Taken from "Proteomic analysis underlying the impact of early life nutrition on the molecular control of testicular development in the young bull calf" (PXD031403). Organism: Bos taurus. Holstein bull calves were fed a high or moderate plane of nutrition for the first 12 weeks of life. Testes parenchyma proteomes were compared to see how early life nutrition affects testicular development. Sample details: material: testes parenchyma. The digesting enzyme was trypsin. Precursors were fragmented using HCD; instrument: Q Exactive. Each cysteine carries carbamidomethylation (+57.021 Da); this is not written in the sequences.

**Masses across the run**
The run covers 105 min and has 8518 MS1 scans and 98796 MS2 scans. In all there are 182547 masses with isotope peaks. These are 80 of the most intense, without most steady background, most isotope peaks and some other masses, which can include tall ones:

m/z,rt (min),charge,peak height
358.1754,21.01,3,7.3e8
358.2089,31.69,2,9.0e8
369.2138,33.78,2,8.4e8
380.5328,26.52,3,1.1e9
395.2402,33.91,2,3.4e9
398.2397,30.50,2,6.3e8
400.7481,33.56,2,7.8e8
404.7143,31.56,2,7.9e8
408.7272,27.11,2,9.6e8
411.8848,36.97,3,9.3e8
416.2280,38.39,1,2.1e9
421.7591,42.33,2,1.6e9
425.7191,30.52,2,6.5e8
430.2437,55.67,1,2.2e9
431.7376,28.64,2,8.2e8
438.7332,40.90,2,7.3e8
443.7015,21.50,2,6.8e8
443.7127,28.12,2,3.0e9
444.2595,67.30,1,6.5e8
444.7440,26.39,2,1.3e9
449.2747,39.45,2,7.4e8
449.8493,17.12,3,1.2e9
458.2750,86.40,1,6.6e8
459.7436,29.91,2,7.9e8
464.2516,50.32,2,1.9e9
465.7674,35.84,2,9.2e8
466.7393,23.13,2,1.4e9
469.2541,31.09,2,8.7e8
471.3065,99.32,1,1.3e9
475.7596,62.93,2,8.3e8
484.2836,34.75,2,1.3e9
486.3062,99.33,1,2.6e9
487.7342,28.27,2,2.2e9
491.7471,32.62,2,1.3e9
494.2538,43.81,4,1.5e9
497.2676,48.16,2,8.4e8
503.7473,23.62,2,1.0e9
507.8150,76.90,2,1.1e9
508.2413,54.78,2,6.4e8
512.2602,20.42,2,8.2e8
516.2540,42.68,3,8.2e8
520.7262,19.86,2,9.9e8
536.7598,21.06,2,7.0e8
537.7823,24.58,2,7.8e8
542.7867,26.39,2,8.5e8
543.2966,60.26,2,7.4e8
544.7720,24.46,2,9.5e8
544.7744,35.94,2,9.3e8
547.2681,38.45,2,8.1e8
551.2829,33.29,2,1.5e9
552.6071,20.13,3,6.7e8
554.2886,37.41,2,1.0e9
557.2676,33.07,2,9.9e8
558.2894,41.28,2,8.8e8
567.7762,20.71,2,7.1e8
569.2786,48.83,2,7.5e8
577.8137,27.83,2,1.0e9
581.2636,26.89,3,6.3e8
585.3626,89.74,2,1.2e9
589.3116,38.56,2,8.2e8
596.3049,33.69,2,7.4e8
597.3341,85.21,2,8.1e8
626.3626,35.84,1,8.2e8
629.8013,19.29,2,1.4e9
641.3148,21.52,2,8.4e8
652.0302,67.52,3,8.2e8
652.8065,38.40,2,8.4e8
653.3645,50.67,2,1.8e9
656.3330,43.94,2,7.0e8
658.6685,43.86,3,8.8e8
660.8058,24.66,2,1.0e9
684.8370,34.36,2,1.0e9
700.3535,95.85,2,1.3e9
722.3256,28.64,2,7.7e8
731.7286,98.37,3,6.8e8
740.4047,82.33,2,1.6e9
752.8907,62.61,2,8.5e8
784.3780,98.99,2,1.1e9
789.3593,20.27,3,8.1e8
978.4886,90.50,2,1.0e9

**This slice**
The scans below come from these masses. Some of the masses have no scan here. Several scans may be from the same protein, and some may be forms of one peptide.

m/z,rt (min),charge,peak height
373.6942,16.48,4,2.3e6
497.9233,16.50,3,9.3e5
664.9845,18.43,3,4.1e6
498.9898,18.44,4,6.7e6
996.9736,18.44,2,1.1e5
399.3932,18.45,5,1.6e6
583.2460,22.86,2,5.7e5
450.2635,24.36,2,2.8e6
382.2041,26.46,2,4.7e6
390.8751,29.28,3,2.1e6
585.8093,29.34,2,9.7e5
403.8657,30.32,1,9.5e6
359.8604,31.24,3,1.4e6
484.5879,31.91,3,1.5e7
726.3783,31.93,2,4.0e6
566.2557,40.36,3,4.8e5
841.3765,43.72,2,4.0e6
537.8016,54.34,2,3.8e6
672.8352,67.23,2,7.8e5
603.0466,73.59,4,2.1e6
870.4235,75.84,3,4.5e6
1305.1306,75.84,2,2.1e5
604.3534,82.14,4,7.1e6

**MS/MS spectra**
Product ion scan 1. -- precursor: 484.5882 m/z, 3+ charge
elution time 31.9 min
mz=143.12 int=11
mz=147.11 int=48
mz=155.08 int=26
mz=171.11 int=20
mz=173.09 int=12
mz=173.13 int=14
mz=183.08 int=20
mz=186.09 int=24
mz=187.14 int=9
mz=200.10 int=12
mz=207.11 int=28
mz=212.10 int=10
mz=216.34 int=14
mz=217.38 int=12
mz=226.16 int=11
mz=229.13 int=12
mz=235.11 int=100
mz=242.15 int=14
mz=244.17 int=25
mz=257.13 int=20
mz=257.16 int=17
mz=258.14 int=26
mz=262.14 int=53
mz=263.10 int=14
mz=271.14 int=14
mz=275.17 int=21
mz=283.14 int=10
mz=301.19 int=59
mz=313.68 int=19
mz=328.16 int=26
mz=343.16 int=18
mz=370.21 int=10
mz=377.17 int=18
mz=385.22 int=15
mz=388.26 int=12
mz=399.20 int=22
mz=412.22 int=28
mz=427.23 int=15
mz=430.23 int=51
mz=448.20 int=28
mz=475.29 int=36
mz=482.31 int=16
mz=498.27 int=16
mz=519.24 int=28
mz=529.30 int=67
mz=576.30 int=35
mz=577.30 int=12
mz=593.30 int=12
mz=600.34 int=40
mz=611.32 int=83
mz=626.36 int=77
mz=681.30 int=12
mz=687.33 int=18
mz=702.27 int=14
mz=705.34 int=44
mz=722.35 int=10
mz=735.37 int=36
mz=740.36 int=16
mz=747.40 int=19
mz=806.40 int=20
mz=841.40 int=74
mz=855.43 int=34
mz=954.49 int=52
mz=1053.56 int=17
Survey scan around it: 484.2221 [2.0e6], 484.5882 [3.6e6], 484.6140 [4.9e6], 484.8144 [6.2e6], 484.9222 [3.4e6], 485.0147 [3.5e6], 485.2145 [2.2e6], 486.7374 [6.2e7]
First choice: AGGAAAVITEPEHTK, probability 99%
Protein: Protein RCC2 (RCC2, A6QL85)
What each peak is:
| m/z | ion |
|---|---|
| 147.11 | y1+ |
| 385.22 | y3+ |
| 611.32 | y5+ |
| 740.36 | y6+ |
| 841.40 | y7+ |
| 954.49 | y8+ |
| 1053.56 | y9+ |
| 186.09 | b3+ |
| 257.13 | b4+ |
| 328.16 | b5+ |
| 399.20 | b6+ |
| 498.27 | b7+ |
| 593.30 | y5-H2O+ |
| 722.35 | y6-H2O+ |
| 229.13 | a4+ |
| 200.10 | int. GAA |
| 242.15 | int. AAV |
| 271.14 | int. GAAA |

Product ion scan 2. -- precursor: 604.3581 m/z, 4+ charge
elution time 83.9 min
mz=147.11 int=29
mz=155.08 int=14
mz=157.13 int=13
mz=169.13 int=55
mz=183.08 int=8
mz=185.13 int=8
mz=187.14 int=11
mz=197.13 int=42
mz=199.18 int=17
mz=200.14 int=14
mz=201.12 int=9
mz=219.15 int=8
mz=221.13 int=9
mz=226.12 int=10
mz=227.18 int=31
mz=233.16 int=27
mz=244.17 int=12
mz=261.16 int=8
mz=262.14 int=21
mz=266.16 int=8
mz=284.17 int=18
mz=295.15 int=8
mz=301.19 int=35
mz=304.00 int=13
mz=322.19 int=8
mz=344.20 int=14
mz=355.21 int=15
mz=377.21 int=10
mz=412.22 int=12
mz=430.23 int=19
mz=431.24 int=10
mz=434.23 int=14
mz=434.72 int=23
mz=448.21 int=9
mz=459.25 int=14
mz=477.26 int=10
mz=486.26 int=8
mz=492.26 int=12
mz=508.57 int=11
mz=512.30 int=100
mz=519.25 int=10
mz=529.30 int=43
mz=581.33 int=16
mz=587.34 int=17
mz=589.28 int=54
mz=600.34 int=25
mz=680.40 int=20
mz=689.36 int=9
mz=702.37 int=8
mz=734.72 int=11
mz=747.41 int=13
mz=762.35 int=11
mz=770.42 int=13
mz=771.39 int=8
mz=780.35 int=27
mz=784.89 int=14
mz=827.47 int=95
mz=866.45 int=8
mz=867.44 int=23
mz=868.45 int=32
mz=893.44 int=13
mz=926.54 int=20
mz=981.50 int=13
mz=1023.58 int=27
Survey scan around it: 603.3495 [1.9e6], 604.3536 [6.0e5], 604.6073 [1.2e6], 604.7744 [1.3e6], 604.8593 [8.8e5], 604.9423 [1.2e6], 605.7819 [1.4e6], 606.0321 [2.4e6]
First choice: no reliable match

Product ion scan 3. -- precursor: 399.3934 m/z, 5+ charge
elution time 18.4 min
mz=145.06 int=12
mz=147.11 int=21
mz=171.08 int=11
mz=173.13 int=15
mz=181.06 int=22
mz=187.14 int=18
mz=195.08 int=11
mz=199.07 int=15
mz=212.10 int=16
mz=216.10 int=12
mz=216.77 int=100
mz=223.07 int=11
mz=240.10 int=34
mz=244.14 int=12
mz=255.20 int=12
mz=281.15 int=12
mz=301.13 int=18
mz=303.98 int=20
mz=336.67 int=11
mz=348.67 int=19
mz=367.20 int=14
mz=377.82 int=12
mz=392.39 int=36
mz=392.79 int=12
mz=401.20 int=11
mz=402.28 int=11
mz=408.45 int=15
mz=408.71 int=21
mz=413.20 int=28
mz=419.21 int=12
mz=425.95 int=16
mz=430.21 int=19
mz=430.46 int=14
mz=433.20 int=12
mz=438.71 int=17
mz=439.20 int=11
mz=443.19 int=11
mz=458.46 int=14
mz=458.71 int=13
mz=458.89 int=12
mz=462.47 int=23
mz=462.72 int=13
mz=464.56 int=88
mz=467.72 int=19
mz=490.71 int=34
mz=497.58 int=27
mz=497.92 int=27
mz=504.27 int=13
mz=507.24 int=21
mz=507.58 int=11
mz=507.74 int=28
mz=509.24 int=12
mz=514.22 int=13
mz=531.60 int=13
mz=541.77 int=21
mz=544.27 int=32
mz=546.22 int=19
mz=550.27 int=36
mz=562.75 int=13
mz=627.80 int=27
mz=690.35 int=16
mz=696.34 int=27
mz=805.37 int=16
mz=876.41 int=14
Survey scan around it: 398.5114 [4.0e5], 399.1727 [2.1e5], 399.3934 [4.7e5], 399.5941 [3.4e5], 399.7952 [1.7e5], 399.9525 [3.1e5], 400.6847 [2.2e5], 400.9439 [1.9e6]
First choice: EQSGTVHLQHADEEREK, probability 99%
Protein: Nuclear pore glycoprotein p62 (NUP62, A0A3Q1M9H9)
What each peak is:
| m/z | ion |
|---|---|
| 147.11 | y1+ |
| 281.15 | y4++ |
| 690.35 | y5+ |
| 805.37 | y6+ |
| 876.41 | y7+ |
| 438.71 | y7++ |
| 507.24 | y8++ |
| 627.80 | y10++ |
| 696.34 | y11++ |
| 464.56 | y11+++ |
| 497.58 | y12+++ |
| 550.27 | y14+++ |
| 544.27 | y4-NH3+ |
| 336.67 | y5-H2O++ |
| 562.75 | y9-NH3++ |
| 240.10 | b2-H2O+ |

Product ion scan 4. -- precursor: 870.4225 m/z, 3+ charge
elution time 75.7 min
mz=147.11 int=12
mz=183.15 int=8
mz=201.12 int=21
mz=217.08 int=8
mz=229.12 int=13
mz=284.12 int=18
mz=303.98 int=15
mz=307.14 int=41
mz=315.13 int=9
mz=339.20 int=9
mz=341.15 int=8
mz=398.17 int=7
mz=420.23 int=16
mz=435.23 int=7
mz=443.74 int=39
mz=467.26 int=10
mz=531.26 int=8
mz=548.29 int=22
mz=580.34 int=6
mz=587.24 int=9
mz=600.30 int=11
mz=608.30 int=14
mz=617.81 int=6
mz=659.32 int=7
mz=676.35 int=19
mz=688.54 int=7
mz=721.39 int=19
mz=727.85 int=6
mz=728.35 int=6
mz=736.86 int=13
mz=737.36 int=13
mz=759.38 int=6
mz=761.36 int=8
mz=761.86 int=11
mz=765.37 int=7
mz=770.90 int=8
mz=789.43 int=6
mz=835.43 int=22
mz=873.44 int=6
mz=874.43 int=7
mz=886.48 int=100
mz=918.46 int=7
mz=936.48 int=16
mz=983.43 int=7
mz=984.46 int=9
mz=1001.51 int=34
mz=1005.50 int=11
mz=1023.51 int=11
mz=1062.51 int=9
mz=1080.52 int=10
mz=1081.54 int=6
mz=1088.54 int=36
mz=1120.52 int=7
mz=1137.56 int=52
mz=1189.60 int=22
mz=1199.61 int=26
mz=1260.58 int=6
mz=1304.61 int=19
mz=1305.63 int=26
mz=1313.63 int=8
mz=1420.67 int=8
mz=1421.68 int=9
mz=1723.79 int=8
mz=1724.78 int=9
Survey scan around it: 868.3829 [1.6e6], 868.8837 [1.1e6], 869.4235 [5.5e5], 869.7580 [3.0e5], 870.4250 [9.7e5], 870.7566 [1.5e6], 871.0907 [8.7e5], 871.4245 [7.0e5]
First choice: DIIEHLNTSGGPADTSDPLQQICK, probability 99%
Protein: Nuclear pore glycoprotein p62 (NUP62, A0A3Q1M9H9)
What each peak is:
| m/z | ion |
|---|---|
| 147.11 | y1+ |
| 307.14 | y2+ |
| 420.23 | y3+ |
| 548.29 | y4+ |
| 676.35 | y5+ |
| 789.43 | y6+ |
| 886.48 | y7+ |
| 443.74 | y7++ |
| 1001.51 | y8+ |
| 1088.54 | y9+ |
| 1189.60 | y10+ |
| 1304.61 | y11+ |
| 736.86 | y13++ |
| 765.37 | y14++ |
| 229.12 | b2+ |
| 608.30 | b5+ |
| 721.39 | b6+ |
| 835.43 | b7+ |
| 936.48 | b8+ |
| 1023.51 | b9+ |
| 1080.52 | b10+ |
| 1137.56 | b11+ |
| 617.81 | b12++ |
| 1305.63 | b13+ |
| 1420.67 | b14+ |
| 761.36 | b15++ |
| 1723.79 | b17+ |
| 531.26 | y4-NH3+ |
| 659.32 | y5-NH3+ |
| 435.23 | y7-NH3++ |
| 727.85 | y13-H2O++ |
| 728.35 | y13-NH3++ |
| 918.46 | b8-H2O+ |
| 1005.50 | b9-H2O+ |
| 1062.51 | b10-H2O+ |
| 1120.52 | b11-NH3+ |
| 201.12 | a2+ |
| 217.08 | int. DT |
| 284.12 | int. PAD |
| 339.20 | int. PLQ |
| 341.15 | int. GPAD |
| 467.26 | int. PLQQ |
| 737.36 | y13++ isotope |
| 761.86 | b15++ isotope |
| 1421.68 | b14+ isotope |
| 1724.78 | b17+ isotope |

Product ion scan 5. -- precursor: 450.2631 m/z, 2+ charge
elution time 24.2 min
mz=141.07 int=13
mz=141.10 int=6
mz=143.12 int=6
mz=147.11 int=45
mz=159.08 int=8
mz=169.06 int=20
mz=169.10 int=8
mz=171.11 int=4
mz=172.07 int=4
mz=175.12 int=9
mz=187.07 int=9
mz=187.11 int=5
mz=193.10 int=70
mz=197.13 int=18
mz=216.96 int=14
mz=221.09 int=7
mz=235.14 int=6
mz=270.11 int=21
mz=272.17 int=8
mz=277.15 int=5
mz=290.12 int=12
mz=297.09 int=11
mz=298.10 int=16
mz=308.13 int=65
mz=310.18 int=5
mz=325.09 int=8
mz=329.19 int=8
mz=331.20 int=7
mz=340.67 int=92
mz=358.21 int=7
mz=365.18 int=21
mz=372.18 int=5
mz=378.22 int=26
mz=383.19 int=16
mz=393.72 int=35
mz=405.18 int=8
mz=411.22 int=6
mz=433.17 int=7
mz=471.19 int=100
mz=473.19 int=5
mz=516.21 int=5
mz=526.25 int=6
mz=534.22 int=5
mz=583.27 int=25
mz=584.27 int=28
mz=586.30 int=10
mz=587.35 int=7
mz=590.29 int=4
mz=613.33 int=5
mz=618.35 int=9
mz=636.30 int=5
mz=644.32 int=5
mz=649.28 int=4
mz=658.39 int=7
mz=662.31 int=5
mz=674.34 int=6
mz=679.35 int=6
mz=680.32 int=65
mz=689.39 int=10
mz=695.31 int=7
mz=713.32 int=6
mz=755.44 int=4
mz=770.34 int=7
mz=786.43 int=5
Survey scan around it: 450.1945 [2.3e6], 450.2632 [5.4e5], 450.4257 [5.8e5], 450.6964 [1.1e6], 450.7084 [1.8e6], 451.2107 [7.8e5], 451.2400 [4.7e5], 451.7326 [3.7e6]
First choice: IPASTVPSK, probability 75% or other, probability 25%
Protein: Mitochondrial antiviral-signaling protein (MAVS, A0A3Q1MIH6), if the peptide is right
What each peak is:
| m/z | ion |
|---|---|
| 147.11 | y1+ |
| 331.20 | y3+ |
| 618.35 | y6+ |
| 689.39 | y7+ |
| 393.72 | y8++ |

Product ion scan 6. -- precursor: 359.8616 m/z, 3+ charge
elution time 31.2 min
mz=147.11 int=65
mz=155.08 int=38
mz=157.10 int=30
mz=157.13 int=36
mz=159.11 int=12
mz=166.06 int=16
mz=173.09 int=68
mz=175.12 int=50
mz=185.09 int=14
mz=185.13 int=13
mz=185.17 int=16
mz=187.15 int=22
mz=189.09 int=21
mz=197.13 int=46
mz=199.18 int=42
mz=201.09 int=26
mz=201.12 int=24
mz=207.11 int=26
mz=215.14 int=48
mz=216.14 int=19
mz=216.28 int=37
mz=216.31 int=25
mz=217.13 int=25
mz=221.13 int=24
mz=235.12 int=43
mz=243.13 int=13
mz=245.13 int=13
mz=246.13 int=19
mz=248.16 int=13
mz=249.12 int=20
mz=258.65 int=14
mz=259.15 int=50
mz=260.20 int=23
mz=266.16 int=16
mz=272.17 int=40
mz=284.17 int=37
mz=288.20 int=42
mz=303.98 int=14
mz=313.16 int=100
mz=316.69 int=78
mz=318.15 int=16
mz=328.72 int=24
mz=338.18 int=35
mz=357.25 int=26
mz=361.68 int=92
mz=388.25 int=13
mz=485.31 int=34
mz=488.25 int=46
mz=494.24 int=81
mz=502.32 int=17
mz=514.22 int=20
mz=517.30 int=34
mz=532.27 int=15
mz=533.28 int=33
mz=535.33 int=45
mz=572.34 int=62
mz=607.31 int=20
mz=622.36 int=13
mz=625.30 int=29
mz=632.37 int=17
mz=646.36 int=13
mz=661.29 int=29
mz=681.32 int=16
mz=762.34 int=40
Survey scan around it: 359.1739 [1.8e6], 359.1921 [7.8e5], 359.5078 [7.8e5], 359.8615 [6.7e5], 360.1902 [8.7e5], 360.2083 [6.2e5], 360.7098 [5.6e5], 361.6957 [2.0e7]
First choice: ELIPHESPR, probability 99%
Protein: Ess-2 splicing factor homolog (ESS2, F6PX95)
What each peak is:
| m/z | ion |
|---|---|
| 175.12 | y1+ |
| 272.17 | y2+ |
| 488.25 | y4+ |
| 625.30 | y5+ |
| 313.16 | y5++ |
| 361.68 | y6++ |
| 243.13 | b2+ |
| 215.14 | a2+ |

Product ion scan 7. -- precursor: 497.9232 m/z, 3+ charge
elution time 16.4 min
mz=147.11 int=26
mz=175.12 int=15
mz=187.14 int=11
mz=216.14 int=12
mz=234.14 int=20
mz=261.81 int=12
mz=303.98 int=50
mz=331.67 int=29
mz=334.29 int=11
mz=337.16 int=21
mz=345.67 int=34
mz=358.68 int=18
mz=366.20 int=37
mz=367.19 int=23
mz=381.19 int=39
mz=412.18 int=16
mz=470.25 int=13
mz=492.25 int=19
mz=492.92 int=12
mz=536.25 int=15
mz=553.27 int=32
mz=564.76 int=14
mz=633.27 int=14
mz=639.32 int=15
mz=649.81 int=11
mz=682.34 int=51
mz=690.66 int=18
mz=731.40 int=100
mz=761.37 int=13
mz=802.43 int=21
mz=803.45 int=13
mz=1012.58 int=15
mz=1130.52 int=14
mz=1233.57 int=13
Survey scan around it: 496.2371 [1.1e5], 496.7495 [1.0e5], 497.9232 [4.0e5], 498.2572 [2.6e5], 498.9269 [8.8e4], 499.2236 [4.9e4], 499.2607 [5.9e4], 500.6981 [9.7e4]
First choice: KSEAHHAPEASLSK, probability 99%
Protein: Complement factor I (CFI, A0A3Q1MIF4)
What each peak is:
| m/z | ion |
|---|---|
| 147.11 | y1+ |
| 234.14 | y2+ |
| 731.40 | y7+ |
| 366.20 | y7++ |
| 802.43 | y8+ |
| 470.25 | y9++ |
| 682.34 | y13++ |
| 216.14 | b2+ |
| 553.27 | b5+ |
| 345.67 | b6++ |
| 761.37 | b7+ |
| 381.19 | b7++ |
| 536.25 | b5-NH3+ |
| 337.16 | b6-NH3++ |
| 564.76 | b11-NH3++ |
| 492.25 | precursor-NH3+++ |

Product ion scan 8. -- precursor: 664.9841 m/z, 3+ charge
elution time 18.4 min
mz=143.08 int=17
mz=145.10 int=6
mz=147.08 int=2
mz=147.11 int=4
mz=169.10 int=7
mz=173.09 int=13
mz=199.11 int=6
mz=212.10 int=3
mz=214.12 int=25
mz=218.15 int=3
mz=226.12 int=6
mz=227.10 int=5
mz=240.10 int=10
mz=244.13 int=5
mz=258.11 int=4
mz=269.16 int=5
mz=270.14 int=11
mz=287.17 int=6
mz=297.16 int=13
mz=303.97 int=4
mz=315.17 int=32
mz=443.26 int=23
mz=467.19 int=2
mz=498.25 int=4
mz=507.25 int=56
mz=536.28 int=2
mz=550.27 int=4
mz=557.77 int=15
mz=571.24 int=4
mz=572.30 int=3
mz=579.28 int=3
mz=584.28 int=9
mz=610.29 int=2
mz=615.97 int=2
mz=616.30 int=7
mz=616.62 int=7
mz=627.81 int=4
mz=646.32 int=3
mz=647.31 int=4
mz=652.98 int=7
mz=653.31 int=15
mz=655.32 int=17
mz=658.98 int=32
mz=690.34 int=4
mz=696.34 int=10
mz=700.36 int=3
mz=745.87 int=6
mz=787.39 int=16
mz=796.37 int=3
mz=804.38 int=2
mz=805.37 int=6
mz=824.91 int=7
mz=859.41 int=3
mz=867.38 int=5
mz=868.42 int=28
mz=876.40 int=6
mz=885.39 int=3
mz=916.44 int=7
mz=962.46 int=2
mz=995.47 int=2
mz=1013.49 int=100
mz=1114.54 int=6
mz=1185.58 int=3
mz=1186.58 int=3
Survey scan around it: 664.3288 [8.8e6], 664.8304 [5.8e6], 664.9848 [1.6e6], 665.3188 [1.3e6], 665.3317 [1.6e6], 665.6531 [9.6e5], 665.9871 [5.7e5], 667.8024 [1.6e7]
The same neutral mass as scan 3, in a different charge state and at about the same time. Recurring here: that scan's y1+, y5+, y6+, y7+, y10++ and y11++.
First choice: EQSGTVHLQHADEEREK, probability 99%
Protein: Nuclear pore glycoprotein p62 (NUP62, A0A3Q1M9H9)
What each peak is:
| m/z | ion |
|---|---|
| 147.11 | y1+ |
| 690.34 | y5+ |
| 805.37 | y6+ |
| 876.40 | y7+ |
| 627.81 | y10++ |
| 696.34 | y11++ |
| 745.87 | y12++ |
| 824.91 | y14++ |
| 868.42 | y15++ |
| 579.28 | y15+++ |
| 258.11 | b2+ |
| 859.41 | b15++ |
| 787.39 | y13-H2O++ |
| 240.10 | b2-H2O+ |
| 962.46 | b9-H2O+ |
| 550.27 | b10-H2O++ |
| 658.98 | precursor-H2O+++ |
Likely co-fragmented peptide: AAATPESQEPQAK [z=2] - b2+ 143.08, b3+ 214.12, y2+ 218.15, b4+ 315.17, y4+ 443.26, y5+ 572.30, y6+ 700.36, b9+ 885.39, y8+ 916.44, y9+ 1013.49, y10+ 1114.54, y11+ 1185.58

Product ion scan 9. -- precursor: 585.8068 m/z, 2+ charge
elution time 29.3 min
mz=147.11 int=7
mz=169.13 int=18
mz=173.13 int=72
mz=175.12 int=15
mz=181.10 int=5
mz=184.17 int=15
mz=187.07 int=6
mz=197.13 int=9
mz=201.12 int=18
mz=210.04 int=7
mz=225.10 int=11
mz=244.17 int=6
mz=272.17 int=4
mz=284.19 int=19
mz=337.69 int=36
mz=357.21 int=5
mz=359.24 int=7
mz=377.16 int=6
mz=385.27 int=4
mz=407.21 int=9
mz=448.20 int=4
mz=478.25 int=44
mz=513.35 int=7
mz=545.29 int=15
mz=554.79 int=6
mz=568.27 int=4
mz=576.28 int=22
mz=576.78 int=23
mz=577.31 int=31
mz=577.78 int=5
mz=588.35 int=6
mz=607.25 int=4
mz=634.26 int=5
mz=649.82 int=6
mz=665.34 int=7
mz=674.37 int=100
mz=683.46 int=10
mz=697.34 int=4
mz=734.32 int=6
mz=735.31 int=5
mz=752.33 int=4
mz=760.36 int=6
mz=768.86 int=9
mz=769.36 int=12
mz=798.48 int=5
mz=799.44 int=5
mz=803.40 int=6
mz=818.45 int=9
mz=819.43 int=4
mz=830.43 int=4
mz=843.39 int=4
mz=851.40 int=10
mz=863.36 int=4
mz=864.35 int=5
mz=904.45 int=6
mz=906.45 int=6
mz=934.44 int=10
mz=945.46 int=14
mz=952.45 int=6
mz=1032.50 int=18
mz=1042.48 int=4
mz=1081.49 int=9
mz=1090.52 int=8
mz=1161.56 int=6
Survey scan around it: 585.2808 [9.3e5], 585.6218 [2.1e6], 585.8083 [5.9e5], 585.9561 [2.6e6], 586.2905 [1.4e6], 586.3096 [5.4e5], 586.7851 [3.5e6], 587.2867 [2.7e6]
First choice: EGGEDGILRPK, probability 90%
Protein: Transforming growth factor beta receptor type 3 (TGFBR3, E1B9H5)
What each peak is:
| m/z | ion |
|---|---|
| 147.11 | y1+ |
| 244.17 | y2+ |
| 513.35 | y4+ |
| 683.46 | y6+ |
| 798.48 | y7+ |
| 187.07 | b2+ |
Likely co-fragmented peptide: HSDENLDLAR [z=2] - y1+ 175.12, b2+ 225.10, y3+ 359.24, y7+ 830.43, y8+ 945.46, y9+ 1032.50

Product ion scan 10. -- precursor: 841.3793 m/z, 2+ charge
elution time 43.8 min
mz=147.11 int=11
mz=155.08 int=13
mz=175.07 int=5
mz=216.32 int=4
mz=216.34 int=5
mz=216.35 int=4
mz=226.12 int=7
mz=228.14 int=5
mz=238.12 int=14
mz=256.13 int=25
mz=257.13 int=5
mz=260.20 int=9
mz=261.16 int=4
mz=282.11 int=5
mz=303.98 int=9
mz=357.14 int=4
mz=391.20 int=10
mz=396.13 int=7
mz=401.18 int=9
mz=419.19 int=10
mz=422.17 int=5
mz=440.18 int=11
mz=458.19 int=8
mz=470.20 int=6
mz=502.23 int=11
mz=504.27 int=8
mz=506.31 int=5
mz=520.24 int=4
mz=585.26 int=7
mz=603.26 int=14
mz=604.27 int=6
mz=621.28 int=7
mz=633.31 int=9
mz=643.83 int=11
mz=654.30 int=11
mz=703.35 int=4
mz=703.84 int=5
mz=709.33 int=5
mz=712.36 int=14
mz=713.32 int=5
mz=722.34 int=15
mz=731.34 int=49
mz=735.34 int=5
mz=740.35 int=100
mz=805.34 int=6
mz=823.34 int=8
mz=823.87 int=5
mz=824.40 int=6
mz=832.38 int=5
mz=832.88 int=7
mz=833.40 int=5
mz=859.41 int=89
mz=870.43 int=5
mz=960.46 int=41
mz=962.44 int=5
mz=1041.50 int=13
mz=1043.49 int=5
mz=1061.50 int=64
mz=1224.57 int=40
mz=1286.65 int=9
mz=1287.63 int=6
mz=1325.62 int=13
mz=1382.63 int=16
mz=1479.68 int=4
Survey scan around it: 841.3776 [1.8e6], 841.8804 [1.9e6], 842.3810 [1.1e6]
First choice: DSPGTYTTPEEDELK, probability 99%
Protein: Mitochondrial antiviral-signaling protein (MAVS, A0A3Q1MIH6)
What each peak is:
| m/z | ion |
|---|---|
| 147.11 | y1+ |
| 260.20 | y2+ |
| 504.27 | y4+ |
| 633.31 | y5+ |
| 859.41 | y7+ |
| 960.46 | y8+ |
| 1061.50 | y9+ |
| 1224.57 | y10+ |
| 1325.62 | y11+ |
| 1382.63 | y12+ |
| 1479.68 | y13+ |
| 740.35 | y13++ |
| 357.14 | b4+ |
| 458.19 | b5+ |
| 823.34 | b8+ |
| 1043.49 | y9-H2O+ |
| 604.27 | y10-NH3++ |
| 654.30 | y11-H2O++ |
| 731.34 | y13-H2O++ |
| 282.11 | b3-H2O+ |
| 440.18 | b5-H2O+ |
| 805.34 | b8-H2O+ |
| 175.07 | a2+ |
| 155.08 | int. PG |
| 238.12 | int. PGT-H2O |
| 256.13 | int. PGT |
| 419.19 | int. PGTY |
| 520.24 | int. PGTYT |

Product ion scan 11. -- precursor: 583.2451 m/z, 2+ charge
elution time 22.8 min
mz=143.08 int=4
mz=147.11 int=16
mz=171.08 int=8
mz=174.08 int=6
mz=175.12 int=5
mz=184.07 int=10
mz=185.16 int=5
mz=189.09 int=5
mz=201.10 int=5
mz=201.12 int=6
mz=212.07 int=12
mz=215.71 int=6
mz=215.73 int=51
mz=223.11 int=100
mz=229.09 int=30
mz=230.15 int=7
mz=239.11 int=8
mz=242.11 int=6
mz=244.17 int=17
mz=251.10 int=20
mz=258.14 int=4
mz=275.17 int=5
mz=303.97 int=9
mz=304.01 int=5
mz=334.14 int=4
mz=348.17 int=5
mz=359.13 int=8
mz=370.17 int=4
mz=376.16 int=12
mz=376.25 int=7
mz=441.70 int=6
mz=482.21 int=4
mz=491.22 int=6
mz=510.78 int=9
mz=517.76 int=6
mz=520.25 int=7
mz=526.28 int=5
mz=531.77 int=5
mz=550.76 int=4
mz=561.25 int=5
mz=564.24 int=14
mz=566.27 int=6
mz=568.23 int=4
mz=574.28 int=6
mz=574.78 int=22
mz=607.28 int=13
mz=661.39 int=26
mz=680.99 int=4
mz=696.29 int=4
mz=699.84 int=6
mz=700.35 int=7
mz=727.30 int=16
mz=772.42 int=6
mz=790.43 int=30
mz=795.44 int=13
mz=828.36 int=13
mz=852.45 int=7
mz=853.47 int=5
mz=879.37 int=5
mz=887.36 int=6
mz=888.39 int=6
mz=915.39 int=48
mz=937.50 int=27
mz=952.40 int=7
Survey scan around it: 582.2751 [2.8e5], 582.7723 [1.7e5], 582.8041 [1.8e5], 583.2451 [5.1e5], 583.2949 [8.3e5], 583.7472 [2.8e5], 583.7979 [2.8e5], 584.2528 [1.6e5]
First choice: SYSTYCQ[Deamidated]QK, probability 90% or SYSTYCQQ[Deamidated]K, probability 5%
Protein: Complement factor I (CFI, A0A3Q1MIF4)
What each peak is, assuming the first:
| m/z | ion |
|---|---|
| 147.11 | y1+ |
| 275.17 | y2+ |
| 564.24 | y4+ |
| 727.30 | y5+ |
| 828.36 | y6+ |
| 915.39 | y7+ |
| 251.10 | b2+ |
| 258.14 | y2-NH3+ |
| 223.11 | a2+ |

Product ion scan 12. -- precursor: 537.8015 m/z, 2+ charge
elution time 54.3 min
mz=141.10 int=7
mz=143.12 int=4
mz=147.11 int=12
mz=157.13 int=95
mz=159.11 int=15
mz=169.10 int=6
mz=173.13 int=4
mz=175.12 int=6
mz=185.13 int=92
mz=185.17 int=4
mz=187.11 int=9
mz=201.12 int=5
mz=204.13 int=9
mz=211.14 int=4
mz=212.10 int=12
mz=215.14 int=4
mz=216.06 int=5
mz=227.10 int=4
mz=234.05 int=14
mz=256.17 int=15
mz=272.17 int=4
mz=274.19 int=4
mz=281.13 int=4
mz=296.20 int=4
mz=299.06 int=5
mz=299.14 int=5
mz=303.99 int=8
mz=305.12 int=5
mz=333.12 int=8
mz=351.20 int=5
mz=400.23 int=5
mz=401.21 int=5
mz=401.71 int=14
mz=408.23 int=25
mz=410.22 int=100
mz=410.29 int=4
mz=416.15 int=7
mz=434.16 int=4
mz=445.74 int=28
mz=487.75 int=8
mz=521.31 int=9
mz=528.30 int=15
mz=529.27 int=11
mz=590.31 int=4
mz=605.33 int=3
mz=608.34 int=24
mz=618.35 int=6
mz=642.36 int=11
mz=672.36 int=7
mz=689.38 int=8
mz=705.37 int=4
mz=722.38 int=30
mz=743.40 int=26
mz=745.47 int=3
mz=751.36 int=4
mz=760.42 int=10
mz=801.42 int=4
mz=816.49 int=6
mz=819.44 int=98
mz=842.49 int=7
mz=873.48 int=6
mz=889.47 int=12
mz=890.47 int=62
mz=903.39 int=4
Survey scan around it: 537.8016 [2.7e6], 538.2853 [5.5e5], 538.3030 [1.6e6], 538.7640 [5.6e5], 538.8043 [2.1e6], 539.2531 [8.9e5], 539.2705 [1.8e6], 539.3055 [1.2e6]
First choice: AIAPNSIGFGK, probability 99%
Protein: Transforming growth factor beta receptor type 3 (TGFBR3, E1B9H5)
What each peak is:
| m/z | ion |
|---|---|
| 147.11 | y1+ |
| 204.13 | y2+ |
| 351.20 | y3+ |
| 408.23 | y4+ |
| 521.31 | y5+ |
| 608.34 | y6+ |
| 722.38 | y7+ |
| 819.44 | y8+ |
| 410.22 | y8++ |
| 890.47 | y9+ |
| 445.74 | y9++ |
| 185.13 | b2+ |
| 256.17 | b3+ |
| 187.11 | y2-NH3+ |
| 801.42 | y8-H2O+ |
| 401.21 | y8-H2O++ |
| 401.71 | y8-NH3++ |
| 157.13 | a2+ |
| 141.10 | int. AP-CO |
| 169.10 | int. AP |
| 173.13 | int. SI-CO |
| 201.12 | int. SI |
| 212.10 | int. PN |
| 281.13 | int. PNS-H2O |
| 299.14 | int. PNS |

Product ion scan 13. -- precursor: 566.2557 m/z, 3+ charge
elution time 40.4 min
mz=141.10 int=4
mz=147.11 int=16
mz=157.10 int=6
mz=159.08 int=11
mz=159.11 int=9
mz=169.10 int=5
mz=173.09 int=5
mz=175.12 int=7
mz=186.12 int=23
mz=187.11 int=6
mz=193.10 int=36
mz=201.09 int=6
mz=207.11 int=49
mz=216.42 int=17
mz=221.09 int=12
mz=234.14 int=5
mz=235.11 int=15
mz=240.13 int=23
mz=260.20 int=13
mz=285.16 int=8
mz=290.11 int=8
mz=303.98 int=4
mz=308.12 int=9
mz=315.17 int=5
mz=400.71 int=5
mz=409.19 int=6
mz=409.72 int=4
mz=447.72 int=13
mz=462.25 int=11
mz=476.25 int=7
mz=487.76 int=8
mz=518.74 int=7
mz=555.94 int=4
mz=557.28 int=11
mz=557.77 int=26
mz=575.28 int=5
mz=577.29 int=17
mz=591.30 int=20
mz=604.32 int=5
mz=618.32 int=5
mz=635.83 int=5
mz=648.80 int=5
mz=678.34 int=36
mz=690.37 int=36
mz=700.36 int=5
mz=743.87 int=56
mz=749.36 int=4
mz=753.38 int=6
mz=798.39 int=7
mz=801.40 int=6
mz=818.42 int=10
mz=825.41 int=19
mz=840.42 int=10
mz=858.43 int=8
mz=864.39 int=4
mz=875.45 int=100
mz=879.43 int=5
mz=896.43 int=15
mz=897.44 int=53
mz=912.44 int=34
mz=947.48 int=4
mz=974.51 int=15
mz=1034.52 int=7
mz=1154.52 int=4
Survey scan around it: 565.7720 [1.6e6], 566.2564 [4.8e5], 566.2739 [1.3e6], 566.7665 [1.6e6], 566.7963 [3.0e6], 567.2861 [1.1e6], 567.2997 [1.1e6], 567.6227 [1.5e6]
First choice: EAAEM[Oxidation]LTADMDAERK, probability 90%
Protein: Complement factor I (CFI, A0A3Q1MIF4)
What each peak is:
| m/z | ion |
|---|---|
| 147.11 | y1+ |
| 618.32 | y5+ |
| 749.36 | y6+ |
| 864.39 | y7+ |
| 518.74 | y9++ |
| 575.28 | y10++ |
| 648.80 | y11++ |
| 201.09 | b2+ |
| 173.09 | a2+ |
Likely co-fragmented peptide: ASVGQVESDLK [z=2] - b2+ 159.08, y2+ 260.20, b4+ 315.17, y4+ 462.25, y5+ 591.30, y6+ 690.37, y7+ 818.42, y8+ 875.45, y9+ 974.51

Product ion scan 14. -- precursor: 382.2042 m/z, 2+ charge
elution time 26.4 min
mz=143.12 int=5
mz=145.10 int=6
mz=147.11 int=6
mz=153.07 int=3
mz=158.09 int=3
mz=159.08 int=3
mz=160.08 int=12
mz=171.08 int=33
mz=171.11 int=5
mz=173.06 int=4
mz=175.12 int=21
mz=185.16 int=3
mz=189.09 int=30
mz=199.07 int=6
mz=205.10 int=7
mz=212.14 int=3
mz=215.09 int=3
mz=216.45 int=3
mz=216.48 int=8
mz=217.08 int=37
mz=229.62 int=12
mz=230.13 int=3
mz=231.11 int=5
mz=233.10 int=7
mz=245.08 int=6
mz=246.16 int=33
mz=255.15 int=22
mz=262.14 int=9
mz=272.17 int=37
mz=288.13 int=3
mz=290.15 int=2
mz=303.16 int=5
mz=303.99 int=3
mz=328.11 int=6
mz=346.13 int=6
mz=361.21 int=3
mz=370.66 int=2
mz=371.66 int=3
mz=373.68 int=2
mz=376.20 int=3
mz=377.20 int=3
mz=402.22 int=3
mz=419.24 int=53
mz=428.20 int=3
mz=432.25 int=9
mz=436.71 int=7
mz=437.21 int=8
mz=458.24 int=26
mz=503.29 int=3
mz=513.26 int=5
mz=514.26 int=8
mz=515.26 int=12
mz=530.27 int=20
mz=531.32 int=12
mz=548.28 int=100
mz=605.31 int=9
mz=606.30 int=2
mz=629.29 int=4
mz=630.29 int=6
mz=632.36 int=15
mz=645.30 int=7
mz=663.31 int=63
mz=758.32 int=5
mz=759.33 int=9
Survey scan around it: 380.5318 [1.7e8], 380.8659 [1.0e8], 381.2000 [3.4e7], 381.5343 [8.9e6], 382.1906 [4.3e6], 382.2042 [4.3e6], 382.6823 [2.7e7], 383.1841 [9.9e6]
First choice: MTVAVDK, probability 90%
Protein: Transforming growth factor beta receptor type 3 (TGFBR3, E1B9H5)
What each peak is:
| m/z | ion |
|---|---|
| 147.11 | y1+ |
| 262.14 | y2+ |
| 361.21 | y3+ |
| 432.25 | y4+ |
| 632.36 | y6+ |
| 233.10 | b2+ |
| 215.09 | b2-H2O+ |
| 205.10 | a2+ |

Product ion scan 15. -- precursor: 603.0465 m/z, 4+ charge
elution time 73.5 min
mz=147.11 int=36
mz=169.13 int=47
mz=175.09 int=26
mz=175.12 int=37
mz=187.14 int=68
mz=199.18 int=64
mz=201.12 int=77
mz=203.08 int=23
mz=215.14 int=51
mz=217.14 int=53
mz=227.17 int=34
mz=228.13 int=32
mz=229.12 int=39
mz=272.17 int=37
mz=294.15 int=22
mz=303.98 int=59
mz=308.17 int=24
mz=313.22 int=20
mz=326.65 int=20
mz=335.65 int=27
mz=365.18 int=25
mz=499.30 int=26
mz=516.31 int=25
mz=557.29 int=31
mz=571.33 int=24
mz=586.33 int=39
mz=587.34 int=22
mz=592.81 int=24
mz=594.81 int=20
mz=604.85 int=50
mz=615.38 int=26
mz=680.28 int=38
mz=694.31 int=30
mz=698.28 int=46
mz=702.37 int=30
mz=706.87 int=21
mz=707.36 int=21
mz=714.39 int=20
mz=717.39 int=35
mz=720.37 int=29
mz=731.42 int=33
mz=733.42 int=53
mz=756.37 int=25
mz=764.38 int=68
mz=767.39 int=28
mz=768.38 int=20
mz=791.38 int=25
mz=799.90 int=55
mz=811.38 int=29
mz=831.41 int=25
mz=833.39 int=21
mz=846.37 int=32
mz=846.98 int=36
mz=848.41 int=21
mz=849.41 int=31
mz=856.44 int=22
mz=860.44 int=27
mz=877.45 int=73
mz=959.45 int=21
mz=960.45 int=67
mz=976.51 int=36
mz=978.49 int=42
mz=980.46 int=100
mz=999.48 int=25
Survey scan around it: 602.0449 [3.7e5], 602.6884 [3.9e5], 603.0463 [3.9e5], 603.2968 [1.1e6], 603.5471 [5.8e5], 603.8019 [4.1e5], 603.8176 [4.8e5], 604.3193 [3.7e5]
First choice: ACEHTVLADEVAHVYQSNLPR, probability 99%
Protein: Mitochondrial antiviral-signaling protein (MAVS, A0A3Q1MIH6)
What each peak is:
| m/z | ion |
|---|---|
| 175.12 | y1+ |
| 272.17 | y2+ |
| 499.30 | y4+ |
| 586.33 | y5+ |
| 714.39 | y6+ |
| 877.45 | y7+ |
| 976.51 | y8+ |
| 557.29 | y9++ |
| 592.81 | y10++ |
| 706.87 | y12++ |
| 764.38 | y13++ |
| 799.90 | y14++ |
| 856.44 | y15++ |
| 811.38 | b7+ |
| 848.41 | b15++ |
| 860.44 | y7-NH3+ |
| 791.38 | y14-NH3++ |
| 680.28 | b6-H2O+ |
| 308.17 | int. VAH |

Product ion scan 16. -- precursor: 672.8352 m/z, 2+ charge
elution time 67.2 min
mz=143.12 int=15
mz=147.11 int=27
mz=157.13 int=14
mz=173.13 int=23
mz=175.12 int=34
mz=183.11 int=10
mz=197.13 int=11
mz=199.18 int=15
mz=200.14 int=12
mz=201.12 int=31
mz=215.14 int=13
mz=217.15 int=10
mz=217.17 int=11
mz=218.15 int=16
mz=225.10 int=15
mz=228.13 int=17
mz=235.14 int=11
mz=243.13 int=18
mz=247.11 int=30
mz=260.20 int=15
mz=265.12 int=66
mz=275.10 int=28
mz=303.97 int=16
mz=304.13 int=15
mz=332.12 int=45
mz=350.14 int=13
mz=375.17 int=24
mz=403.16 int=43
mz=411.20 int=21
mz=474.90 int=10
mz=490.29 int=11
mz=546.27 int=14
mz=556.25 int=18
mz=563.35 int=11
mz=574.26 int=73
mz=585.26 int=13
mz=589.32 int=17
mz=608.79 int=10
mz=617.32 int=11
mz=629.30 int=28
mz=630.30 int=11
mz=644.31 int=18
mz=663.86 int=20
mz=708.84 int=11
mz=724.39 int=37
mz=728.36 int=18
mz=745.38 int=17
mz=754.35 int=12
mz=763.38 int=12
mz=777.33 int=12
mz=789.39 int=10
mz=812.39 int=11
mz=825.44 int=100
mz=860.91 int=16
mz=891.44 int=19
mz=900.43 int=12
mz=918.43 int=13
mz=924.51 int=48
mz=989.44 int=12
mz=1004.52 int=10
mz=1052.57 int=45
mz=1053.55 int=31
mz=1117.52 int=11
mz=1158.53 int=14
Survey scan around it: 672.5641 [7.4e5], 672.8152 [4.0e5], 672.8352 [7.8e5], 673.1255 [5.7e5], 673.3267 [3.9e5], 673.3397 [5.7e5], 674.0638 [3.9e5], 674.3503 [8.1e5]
First choice: EYGAVTSFTELK, probability 99%
Protein: Transforming growth factor beta receptor type 3 (TGFBR3, E1B9H5)
What each peak is:
| m/z | ion |
|---|---|
| 147.11 | y1+ |
| 260.20 | y2+ |
| 490.29 | y4+ |
| 724.39 | y6+ |
| 825.44 | y7+ |
| 924.51 | y8+ |
| 1052.57 | y10+ |
| 350.14 | b3+ |
| 275.10 | b2-H2O+ |
| 332.12 | b3-H2O+ |
| 403.16 | b4-H2O+ |
| 265.12 | a2+ |
| 228.13 | int. GAV |
Likely co-fragmented peptide: HSSVYPTQEELEAVQNM[Oxidation]VSHTER [z=4] - y1+ 175.12, b2+ 225.10, b4+ 411.20, b5+ 574.26, y5+ 629.30, b8+ 900.43

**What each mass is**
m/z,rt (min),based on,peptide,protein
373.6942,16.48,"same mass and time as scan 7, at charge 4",KSEAHHAPEASLSK,CFI
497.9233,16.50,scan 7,KSEAHHAPEASLSK,CFI
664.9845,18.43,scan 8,EQSGTVHLQHADEEREK,NUP62
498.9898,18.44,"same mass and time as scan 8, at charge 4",EQSGTVHLQHADEEREK,NUP62
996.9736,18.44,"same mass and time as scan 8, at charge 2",EQSGTVHLQHADEEREK,NUP62
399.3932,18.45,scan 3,EQSGTVHLQHADEEREK,NUP62
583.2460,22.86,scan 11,SYSTYCQ[Deamidated]QK (site uncertain),CFI
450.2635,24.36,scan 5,IPASTVPSK (uncertain),"MAVS, if the peptide is right"
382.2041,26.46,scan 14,MTVAVDK,TGFBR3
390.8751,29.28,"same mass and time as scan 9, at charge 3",EGGEDGILRPK,TGFBR3
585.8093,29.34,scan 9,EGGEDGILRPK,TGFBR3
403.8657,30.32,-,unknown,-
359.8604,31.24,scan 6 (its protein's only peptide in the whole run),ELIPHESPR,ESS2 (rests on one peptide)
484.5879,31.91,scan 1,AGGAAAVITEPEHTK,RCC2
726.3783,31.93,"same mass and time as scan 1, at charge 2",AGGAAAVITEPEHTK,RCC2
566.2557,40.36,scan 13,EAAEM[Oxidation]LTADMDAERK,CFI
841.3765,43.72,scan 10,DSPGTYTTPEEDELK,MAVS
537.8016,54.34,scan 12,AIAPNSIGFGK,TGFBR3
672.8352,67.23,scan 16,EYGAVTSFTELK,TGFBR3
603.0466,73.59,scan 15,ACEHTVLADEVAHVYQSNLPR,MAVS
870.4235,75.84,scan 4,DIIEHLNTSGGPADTSDPLQQICK,NUP62
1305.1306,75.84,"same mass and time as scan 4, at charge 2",DIIEHLNTSGGPADTSDPLQQICK,NUP62
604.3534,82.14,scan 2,unknown,-

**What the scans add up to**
- Scans 3, 4 and 8: 2 peptides of Nuclear pore glycoprotein p62 (NUP62, A0A3Q1M9H9). These scans cover residues 414-430 and 451-474 of its 520 residues.
- Scans 7, 11 and 13: 3 peptides of Complement factor I (CFI, A0A3Q1MIF4). These scans cover residues 33-46, 120-128 and 338-352 of its 618 residues.
- Scans 9, 12, 14 and 16: 4 peptides of Transforming growth factor beta receptor type 3 (TGFBR3, E1B9H5). These scans cover residues 176-187, 303-313, 423-433 and 468-474 of its 856 residues.
- Scans 10 and 15: 2 peptides of Mitochondrial antiviral-signaling protein (MAVS, A0A3Q1MIH6). These scans cover residues 173-193 and 565-579 of its 615 residues. Scan 5 may belong here too.